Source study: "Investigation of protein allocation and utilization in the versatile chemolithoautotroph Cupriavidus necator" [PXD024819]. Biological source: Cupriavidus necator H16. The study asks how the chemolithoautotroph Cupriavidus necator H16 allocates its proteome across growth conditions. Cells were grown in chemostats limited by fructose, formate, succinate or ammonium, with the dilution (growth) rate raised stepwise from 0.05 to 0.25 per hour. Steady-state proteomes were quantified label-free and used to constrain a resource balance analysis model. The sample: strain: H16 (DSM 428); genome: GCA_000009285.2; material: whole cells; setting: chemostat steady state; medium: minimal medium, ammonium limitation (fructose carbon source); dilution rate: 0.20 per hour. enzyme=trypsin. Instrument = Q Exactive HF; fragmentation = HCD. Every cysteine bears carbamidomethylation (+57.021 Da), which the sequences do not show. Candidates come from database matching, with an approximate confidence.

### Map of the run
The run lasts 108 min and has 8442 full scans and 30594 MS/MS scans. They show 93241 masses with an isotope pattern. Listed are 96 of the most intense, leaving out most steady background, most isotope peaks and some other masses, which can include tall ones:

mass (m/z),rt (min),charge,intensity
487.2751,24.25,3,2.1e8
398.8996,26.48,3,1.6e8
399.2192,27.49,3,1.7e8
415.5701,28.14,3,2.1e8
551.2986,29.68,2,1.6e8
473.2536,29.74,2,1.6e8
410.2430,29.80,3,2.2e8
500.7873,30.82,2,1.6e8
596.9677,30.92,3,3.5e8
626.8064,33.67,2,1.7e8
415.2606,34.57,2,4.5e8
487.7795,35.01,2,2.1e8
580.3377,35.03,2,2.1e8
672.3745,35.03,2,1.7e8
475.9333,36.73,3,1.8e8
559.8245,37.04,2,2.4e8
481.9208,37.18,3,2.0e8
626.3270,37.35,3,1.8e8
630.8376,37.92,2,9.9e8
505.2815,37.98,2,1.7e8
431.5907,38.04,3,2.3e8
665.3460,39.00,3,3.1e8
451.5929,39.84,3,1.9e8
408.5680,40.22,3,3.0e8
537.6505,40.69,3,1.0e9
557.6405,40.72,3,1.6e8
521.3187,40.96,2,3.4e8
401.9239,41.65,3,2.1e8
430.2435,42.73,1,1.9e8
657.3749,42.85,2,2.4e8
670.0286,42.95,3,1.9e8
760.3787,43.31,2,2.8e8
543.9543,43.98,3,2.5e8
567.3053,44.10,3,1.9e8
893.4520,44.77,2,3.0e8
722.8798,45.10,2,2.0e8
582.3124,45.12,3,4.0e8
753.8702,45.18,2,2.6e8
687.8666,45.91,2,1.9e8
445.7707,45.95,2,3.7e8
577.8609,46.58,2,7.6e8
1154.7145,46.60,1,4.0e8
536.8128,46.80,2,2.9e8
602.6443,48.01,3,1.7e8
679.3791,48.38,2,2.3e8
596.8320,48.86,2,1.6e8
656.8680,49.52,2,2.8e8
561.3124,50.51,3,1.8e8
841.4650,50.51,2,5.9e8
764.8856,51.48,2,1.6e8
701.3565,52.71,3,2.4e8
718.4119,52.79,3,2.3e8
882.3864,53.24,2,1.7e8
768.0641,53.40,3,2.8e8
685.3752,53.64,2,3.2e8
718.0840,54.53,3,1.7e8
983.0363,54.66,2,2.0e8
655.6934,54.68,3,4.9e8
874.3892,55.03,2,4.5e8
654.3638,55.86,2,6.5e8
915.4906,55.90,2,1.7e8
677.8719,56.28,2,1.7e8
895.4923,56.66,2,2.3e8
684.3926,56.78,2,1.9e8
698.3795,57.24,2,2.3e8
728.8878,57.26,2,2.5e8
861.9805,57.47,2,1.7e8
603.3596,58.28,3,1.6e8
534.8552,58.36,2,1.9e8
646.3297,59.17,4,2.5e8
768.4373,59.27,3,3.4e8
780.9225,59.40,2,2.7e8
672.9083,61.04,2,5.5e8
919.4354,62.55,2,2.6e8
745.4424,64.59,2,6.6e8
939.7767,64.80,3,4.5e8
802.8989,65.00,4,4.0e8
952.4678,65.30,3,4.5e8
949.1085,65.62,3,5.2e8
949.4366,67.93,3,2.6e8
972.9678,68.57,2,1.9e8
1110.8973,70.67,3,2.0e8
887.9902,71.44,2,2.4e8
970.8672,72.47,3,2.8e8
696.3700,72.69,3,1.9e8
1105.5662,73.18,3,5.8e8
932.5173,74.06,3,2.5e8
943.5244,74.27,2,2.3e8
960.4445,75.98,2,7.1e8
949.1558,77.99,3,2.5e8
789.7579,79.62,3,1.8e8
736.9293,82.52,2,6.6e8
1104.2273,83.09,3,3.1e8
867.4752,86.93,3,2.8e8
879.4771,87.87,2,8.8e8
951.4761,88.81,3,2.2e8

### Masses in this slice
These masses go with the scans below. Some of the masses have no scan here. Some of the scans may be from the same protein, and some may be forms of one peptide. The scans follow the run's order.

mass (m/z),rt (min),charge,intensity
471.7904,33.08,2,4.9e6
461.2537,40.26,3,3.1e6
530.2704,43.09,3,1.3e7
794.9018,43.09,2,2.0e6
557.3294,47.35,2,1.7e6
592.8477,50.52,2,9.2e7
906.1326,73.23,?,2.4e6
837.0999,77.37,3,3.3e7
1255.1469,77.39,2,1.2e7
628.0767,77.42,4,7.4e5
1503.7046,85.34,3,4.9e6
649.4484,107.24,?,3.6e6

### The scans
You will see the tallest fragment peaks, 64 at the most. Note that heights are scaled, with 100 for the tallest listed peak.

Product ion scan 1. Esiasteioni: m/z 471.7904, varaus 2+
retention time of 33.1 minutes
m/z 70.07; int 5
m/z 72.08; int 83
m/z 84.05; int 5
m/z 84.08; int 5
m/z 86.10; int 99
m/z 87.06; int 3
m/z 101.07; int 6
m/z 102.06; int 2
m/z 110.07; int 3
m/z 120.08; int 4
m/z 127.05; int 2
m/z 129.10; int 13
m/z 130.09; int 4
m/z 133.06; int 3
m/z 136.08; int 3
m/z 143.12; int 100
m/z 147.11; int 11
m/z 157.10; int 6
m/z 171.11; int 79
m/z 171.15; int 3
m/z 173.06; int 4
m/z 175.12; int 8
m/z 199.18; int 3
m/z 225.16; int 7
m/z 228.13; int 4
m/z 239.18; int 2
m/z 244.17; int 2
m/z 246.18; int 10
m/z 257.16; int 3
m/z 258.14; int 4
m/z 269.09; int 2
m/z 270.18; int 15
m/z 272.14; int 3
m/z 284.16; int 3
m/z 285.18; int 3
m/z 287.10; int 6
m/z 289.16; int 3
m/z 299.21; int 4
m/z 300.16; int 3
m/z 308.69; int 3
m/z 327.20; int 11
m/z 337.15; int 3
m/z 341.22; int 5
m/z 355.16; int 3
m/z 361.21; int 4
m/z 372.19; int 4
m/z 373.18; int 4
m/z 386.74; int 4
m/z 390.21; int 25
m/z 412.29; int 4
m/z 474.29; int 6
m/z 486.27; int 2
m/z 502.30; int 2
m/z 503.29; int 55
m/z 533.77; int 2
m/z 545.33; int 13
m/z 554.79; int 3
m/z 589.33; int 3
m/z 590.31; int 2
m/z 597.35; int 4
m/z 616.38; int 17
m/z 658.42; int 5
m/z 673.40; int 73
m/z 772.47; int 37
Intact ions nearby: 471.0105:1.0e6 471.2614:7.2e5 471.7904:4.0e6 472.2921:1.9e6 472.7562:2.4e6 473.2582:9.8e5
Peak annotations: 175.12 is y1; 289.16 is y2; 390.21 is y3; 503.29 is y4; 616.38 is y5; 308.69 is y5++; 673.40 is y6; 772.47 is y7; 386.74 is y7++; 171.11 is b2; 270.18 is b3; 327.20 is b4; 272.14 is y2-NH3; 373.18 is y3-NH3; 486.27 is y4-NH3; 143.12 is a2; 299.21 is a4; 129.10 is int. VG-CO; 157.10 is int. VG; 72.08 is Imm-V; 86.10 is Imm-L/I; 87.06 is Imm-N
Putative peptide: AVVGIITNR
How sure: very high
Source protein: Inosine-5'-monophosphate dehydrogenase (guaB, Q0KA41)

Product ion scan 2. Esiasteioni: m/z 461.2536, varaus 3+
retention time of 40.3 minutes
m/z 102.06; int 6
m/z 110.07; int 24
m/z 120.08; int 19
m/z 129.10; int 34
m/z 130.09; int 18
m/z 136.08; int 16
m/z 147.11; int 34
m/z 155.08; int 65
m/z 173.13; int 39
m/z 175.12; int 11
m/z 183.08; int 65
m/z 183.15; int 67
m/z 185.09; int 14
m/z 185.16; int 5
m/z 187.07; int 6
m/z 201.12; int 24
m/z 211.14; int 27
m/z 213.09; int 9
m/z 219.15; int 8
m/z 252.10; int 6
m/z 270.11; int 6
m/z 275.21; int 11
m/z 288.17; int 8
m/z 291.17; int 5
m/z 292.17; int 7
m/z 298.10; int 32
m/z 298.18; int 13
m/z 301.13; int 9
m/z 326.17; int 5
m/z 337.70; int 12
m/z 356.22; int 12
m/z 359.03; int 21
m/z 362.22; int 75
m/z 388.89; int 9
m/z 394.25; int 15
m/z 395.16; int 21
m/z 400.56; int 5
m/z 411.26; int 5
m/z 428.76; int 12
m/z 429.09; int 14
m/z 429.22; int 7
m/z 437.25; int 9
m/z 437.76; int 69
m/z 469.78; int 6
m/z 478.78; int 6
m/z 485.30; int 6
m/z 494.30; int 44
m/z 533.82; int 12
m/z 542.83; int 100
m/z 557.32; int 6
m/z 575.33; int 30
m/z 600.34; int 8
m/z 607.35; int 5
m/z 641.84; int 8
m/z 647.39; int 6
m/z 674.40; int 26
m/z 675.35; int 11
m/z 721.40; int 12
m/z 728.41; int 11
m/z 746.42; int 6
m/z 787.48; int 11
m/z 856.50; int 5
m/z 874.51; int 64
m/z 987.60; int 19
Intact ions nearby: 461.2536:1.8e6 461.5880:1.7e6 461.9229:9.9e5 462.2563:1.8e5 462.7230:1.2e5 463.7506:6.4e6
Peak annotations: 147.11 is y1; 275.21 is y2; 575.33 is y4; 288.17 is y4++; 674.40 is y5; 337.70 is y5++; 787.48 is y6; 394.25 is y6++; 874.51 is y7; 437.76 is y7++; 987.60 is y8; 494.30 is y8++; 542.83 is y9++; 362.22 is y9+++; 600.34 is y10++; 400.56 is y10+++; 183.08 is b2; 298.10 is b3; 395.16 is b4; 129.10 is y1-H2O; 130.09 is y1-NH3; 557.32 is y4-H2O; 856.50 is y7-H2O; 428.76 is y7-H2O++; 485.30 is y8-H2O++; 533.82 is y9-H2O++; 155.08 is a2; 270.11 is a3; 173.13 is int. LS-CO; 183.15 is int. PL-CO; 185.09 is int. DP-CO; 187.07 is int. AD; 201.12 is int. LS; 211.14 is int. PL; 213.09 is int. DP; 292.17 is int. YK; 298.18 is int. PLS; 301.13 is int. HY; 326.17 is int. DPL; 411.26 is int. PLSL; 429.22 is int. HYK; 437.25 is int. SLVH; 647.39 is int. PLSLVH; 110.07 is Imm-H; 136.08 is Imm-Y
Putative peptide: [-17.0265]-QADPLSLVHYKK
How sure: very high
Source protein: Large ribosomal subunit protein uL4 (rplD, Q0K620)

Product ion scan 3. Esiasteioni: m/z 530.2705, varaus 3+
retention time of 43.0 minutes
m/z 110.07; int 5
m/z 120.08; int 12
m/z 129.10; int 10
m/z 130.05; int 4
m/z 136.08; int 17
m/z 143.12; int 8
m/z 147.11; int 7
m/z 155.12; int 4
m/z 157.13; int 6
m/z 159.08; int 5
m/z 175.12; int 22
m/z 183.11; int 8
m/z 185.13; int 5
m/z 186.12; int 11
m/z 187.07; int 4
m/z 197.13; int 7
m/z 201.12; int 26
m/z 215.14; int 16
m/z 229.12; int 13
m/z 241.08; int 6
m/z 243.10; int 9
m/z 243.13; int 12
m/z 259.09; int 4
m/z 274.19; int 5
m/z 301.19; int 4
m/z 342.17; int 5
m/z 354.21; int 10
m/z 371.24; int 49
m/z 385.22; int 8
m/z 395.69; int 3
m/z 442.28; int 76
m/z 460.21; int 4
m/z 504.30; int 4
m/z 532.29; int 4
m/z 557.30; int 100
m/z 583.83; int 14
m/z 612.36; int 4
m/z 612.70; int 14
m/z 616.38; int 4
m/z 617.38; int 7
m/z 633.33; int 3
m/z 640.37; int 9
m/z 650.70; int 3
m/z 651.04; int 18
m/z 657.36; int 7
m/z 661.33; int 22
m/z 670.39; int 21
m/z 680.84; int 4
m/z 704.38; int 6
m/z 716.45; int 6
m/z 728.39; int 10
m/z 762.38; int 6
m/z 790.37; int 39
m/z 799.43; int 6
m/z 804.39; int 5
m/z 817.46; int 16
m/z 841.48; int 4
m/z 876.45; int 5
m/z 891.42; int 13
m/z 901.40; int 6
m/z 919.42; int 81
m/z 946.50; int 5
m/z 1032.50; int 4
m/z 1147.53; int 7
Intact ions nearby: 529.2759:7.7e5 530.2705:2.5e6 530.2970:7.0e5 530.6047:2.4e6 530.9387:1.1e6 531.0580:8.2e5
Peak annotations: 175.12 is y1; 274.19 is y2; 371.24 is y3; 186.12 is y3++; 442.28 is y4; 557.30 is y5; 670.39 is y6; 799.43 is y7; 680.84 is y11++; 229.12 is b2; 385.22 is b3; 532.29 is b4; 661.33 is b5; 790.37 is b6; 395.69 is b6++; 919.42 is b7; 460.21 is b7++; 1032.50 is b8; 1147.53 is b9; 354.21 is y3-NH3; 901.40 is b7-H2O; 201.12 is a2; 504.30 is a4; 633.33 is a5; 762.38 is a6; 891.42 is a7; 159.08 is int. DA-CO; 187.07 is int. DA; 197.13 is int. PV; 215.14 is int. EL-CO; 241.08 is int. EE-H2O; 243.13 is int. EL; 259.09 is int. EE; 120.08 is Imm-F
Putative peptide: DLRFEEELDAPVR
How sure: very high
Source protein: Inosine-5'-monophosphate dehydrogenase (guaB, Q0KA41)

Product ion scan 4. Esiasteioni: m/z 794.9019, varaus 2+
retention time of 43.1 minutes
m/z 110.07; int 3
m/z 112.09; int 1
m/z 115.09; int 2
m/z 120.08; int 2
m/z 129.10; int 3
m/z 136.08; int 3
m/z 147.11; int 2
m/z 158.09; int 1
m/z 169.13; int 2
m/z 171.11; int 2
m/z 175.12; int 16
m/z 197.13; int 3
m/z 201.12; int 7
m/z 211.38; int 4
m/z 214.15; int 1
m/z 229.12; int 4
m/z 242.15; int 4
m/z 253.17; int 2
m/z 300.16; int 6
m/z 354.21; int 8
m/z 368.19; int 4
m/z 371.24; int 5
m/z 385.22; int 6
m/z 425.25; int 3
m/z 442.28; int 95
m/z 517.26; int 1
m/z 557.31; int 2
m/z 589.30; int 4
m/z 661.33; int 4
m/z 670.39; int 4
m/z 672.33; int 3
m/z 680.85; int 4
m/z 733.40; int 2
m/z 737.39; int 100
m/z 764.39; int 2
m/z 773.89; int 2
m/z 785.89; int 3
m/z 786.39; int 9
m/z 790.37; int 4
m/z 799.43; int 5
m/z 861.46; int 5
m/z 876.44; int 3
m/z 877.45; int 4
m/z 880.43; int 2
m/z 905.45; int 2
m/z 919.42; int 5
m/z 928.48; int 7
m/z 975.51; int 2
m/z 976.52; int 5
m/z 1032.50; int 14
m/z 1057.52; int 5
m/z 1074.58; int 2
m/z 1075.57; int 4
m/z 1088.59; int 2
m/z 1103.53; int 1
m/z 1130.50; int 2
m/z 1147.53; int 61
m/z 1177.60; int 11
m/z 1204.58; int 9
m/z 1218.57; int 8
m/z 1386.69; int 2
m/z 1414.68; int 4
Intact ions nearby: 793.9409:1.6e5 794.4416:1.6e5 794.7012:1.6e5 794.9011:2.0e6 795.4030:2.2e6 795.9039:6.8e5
Same neutral mass as scan 3, in a different charge state and at about the same time. The peaks in common include that scan's b9, y1, y3, y4, y5, y6, y7 and y11++.
Peak annotations: 175.12 is y1; 371.24 is y3; 442.28 is y4; 557.31 is y5; 670.39 is y6; 799.43 is y7; 928.48 is y8; 1057.52 is y9; 1204.58 is y10; 680.85 is y11++; 737.39 is y12++; 229.12 is b2; 385.22 is b3; 661.33 is b5; 790.37 is b6; 919.42 is b7; 1032.50 is b8; 1147.53 is b9; 1218.57 is b10; 1414.68 is b12; 158.09 is y1-NH3; 354.21 is y3-NH3; 425.25 is y4-NH3; 672.33 is y11-NH3++; 368.19 is b3-NH3; 1130.50 is b9-NH3; 201.12 is a2; 1386.69 is a12; 785.89 is p-H2O++; 786.39 is p-NH3++; 169.13 is int. PV-CO; 197.13 is int. PV; 300.16 is int. LDA; 112.09 is Imm-R-NH3; 120.08 is Imm-F
Putative peptide: DLRFEEELDAPVR
How sure: very high
Source protein: Inosine-5'-monophosphate dehydrogenase (guaB, Q0KA41)

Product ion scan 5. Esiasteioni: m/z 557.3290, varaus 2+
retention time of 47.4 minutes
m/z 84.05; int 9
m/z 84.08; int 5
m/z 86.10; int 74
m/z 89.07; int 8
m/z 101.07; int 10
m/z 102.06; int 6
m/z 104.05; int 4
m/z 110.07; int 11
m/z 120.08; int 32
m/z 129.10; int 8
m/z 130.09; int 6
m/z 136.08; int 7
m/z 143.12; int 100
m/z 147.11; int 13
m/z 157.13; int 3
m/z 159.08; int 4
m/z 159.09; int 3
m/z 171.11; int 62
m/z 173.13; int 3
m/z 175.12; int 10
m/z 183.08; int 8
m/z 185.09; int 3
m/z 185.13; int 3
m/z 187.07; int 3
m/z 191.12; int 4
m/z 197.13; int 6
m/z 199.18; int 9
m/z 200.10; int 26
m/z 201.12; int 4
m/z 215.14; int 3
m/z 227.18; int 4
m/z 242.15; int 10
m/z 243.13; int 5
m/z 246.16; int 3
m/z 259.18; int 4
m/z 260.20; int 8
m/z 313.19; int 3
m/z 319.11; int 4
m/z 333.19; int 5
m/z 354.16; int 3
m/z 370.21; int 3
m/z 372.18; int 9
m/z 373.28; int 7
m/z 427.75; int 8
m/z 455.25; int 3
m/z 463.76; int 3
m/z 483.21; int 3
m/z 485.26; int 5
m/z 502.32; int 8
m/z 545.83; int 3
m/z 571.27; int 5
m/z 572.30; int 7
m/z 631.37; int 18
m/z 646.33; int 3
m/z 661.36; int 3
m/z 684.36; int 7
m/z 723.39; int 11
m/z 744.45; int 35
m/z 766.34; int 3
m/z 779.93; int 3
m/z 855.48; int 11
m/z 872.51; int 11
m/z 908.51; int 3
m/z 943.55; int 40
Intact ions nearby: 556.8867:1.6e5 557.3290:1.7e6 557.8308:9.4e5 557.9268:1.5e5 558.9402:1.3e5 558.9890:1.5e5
Peak annotations: 147.11 is y1; 260.20 is y2; 373.28 is y3; 502.32 is y4; 631.37 is y5; 744.45 is y6; 872.51 is y7; 943.55 is y8; 171.11 is b2; 242.15 is b3; 370.21 is b4; 129.10 is y1-H2O; 130.09 is y1-NH3; 855.48 is y7-NH3; 427.75 is y7-H2O++; 463.76 is y8-NH3++; 143.12 is a2; 199.18 is int. LL-CO; 200.10 is int. AQ; 215.14 is int. IE-CO; 227.18 is int. LL; 243.13 is int. IE; 313.19 is int. AQI; 354.16 is int. IEE-H2O; 372.18 is int. IEE; 485.26 is int. IEEL; 84.05 is Imm-E-H2O; 84.08 is Imm-K-NH3; 86.10 is Imm-L/I; 101.07 is Imm-Q; 102.06 is Imm-E
Putative peptide: AVAQIEELLK
How sure: very high
Source protein: Large ribosomal subunit protein uL4 (rplD, Q0K620)

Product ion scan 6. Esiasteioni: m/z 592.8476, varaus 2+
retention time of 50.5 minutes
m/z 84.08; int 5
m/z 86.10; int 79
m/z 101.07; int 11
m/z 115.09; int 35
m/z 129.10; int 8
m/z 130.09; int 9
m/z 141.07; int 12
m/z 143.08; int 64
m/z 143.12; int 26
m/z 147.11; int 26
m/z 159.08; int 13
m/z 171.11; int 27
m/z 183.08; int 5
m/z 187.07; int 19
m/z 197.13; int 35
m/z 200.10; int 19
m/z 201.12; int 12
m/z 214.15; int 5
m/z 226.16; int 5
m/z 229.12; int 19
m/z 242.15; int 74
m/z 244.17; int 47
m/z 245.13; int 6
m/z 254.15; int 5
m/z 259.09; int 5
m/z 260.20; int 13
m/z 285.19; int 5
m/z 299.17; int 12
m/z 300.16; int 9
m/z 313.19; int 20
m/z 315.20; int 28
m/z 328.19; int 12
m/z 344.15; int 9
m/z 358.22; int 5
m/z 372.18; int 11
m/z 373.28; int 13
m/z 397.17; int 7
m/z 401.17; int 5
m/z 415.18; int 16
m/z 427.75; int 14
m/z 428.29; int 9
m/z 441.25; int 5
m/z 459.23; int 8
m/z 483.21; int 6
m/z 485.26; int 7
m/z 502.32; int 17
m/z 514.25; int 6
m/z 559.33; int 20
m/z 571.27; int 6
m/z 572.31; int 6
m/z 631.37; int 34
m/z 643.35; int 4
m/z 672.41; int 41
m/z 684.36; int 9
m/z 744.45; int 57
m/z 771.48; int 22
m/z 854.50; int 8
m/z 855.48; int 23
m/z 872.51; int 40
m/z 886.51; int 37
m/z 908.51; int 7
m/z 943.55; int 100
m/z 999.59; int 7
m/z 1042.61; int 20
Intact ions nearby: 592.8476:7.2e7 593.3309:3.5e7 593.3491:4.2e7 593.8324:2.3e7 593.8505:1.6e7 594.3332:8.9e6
Compared with scan 5, this peptide measures about 71.04 Da heavier. The peaks in common include that scan's y1, y2, y3, y4, y5, y6, y7 and y8. Moved by the same mass: scan 5's b2 to 242.15 (b3 here), b3 to 313.19 (b4 here), b4 to 441.25 (b5 here).
Peak annotations: 147.11 is y1; 260.20 is y2; 373.28 is y3; 502.32 is y4; 631.37 is y5; 744.45 is y6; 872.51 is y7; 943.55 is y8; 1042.61 is y9; 143.08 is b2; 242.15 is b3; 313.19 is b4; 441.25 is b5; 129.10 is y1-H2O; 130.09 is y1-NH3; 854.50 is y7-H2O; 855.48 is y7-NH3; 427.75 is y7-H2O++; 115.09 is a2; 214.15 is a3; 285.19 is a4; 143.12 is int. AV-CO; 171.11 is int. AV; 200.10 is int. AQ; 259.09 is int. EE; 299.17 is int. VAQ; 372.18 is int. IEE; 485.26 is int. IEEL; 84.08 is Imm-K-NH3; 86.10 is Imm-L/I; 101.07 is Imm-Q
Putative peptide: AAVAQIEELLK
How sure: very high
Source protein: Large ribosomal subunit protein uL4 (rplD, Q0K620)
Another precursor seems to contribute: ADLDVIMIAPK (2+), giving 187.07 is b2; 244.17 is y2; 300.16 is b3; 315.20 is y3; 415.18 is b4; 428.29 is y4; 514.25 is b5; 559.33 is y5; 672.41 is y6; 771.48 is y7; 886.51 is y8; 999.59 is y9

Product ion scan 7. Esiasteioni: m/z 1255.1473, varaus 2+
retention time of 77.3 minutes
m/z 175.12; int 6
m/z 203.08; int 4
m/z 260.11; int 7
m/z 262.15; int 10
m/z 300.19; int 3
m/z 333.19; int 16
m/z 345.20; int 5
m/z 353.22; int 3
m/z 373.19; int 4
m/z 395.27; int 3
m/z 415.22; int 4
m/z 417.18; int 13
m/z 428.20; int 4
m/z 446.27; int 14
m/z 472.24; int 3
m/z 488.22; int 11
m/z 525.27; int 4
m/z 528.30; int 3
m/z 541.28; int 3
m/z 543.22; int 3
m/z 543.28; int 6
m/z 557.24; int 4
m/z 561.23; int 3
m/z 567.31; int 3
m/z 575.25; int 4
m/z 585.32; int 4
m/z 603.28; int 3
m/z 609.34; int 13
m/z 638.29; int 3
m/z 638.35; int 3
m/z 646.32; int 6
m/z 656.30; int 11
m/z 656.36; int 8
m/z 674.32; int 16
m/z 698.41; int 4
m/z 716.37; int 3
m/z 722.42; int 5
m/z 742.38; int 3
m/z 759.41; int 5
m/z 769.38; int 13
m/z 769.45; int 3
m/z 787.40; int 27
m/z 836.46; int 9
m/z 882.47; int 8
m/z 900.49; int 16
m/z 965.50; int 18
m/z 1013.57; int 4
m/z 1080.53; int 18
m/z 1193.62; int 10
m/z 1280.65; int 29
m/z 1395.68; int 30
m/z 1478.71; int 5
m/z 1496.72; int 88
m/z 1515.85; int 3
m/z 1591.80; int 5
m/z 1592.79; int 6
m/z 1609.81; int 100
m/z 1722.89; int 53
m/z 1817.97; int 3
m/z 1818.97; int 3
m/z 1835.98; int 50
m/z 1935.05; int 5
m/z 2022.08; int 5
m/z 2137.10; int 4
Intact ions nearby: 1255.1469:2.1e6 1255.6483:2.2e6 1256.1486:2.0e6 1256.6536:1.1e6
Peak annotations: 175.12 is y1; 262.15 is y2; 333.19 is y3; 446.27 is y4; 609.34 is y5; 722.42 is y6; 836.46 is y7; 965.50 is y8; 1080.53 is y9; 1193.62 is y10; 1280.65 is y11; 1395.68 is y12; 1496.72 is y13; 1609.81 is y14; 1722.89 is y15; 1835.98 is y16; 1935.05 is y17; 2022.08 is y18; 2137.10 is y19; 203.08 is b2; 260.11 is b3; 373.19 is b4; 488.22 is b5; 575.25 is b6; 674.32 is b7; 787.40 is b8; 900.49 is b9; 1013.57 is b10; 1478.71 is y13-H2O; 1591.80 is y14-H2O; 1592.79 is y14-NH3; 1817.97 is y16-H2O; 557.24 is b6-H2O; 656.30 is b7-H2O; 769.38 is b8-H2O; 882.47 is b9-H2O; 345.20 is a4; 646.32 is a7; 759.41 is a8; 300.19 is int. SVL; 415.22 is int. LDSV; 417.18 is int. MGLD; 1818.97 is y16-H2O isotope
Putative peptide: AMGLDSVLIITDSLDENLYLASR
How sure: very high
Source protein: Large ribosomal subunit protein uL4 (rplD, Q0K620)

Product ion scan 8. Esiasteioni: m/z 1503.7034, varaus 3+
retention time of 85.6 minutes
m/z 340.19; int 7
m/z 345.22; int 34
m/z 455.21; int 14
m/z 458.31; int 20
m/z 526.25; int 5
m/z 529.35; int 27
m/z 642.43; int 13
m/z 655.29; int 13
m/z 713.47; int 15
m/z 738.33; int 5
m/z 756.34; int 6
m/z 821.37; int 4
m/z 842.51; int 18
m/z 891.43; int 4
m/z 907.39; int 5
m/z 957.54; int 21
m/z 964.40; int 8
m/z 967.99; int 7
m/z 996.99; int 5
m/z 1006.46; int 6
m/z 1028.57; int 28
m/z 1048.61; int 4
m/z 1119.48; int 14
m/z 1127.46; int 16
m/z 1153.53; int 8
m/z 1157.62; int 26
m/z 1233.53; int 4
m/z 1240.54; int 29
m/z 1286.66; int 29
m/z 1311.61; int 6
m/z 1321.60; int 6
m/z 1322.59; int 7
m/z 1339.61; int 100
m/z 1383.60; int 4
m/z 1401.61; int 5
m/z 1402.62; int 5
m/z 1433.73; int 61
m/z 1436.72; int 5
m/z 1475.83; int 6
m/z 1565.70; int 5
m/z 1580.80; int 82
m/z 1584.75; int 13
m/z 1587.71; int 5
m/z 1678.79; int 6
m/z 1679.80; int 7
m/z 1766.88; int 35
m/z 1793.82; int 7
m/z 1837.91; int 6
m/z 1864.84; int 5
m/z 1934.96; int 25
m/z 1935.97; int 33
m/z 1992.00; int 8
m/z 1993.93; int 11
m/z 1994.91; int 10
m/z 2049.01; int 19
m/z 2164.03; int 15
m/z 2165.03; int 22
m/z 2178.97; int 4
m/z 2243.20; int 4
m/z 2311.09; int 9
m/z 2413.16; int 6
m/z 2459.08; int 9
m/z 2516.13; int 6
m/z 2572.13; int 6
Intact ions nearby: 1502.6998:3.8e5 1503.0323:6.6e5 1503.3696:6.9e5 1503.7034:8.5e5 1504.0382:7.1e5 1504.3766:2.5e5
Peak annotations: no ion series assigned
Putative peptide: no reliable match

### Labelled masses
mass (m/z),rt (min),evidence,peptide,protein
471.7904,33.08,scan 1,AVVGIITNR,guaB
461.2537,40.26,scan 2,[-17.0265]-QADPLSLVHYKK,rplD
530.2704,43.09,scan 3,DLRFEEELDAPVR,guaB
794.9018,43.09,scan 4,DLRFEEELDAPVR,guaB
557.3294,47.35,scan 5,AVAQIEELLK,rplD
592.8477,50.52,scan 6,AAVAQIEELLK,rplD
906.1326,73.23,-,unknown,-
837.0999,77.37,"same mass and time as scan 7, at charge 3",AMGLDSVLIITDSLDENLYLASR,rplD
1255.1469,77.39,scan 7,AMGLDSVLIITDSLDENLYLASR,rplD
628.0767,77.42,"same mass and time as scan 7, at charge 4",AMGLDSVLIITDSLDENLYLASR,rplD
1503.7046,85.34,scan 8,unknown,-
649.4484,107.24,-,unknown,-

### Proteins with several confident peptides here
- Scans 1, 3 and 4: 2 peptides of Inosine-5'-monophosphate dehydrogenase (guaB, Q0KA41). These scans cover residues 127-148 of its 487 residues.
- Scans 2, 5, 6 and 7: 4 peptides of Large ribosomal subunit protein uL4 (rplD, Q0K620). These scans cover residues 145-167, 179-190 and 196-206 of its 206 residues.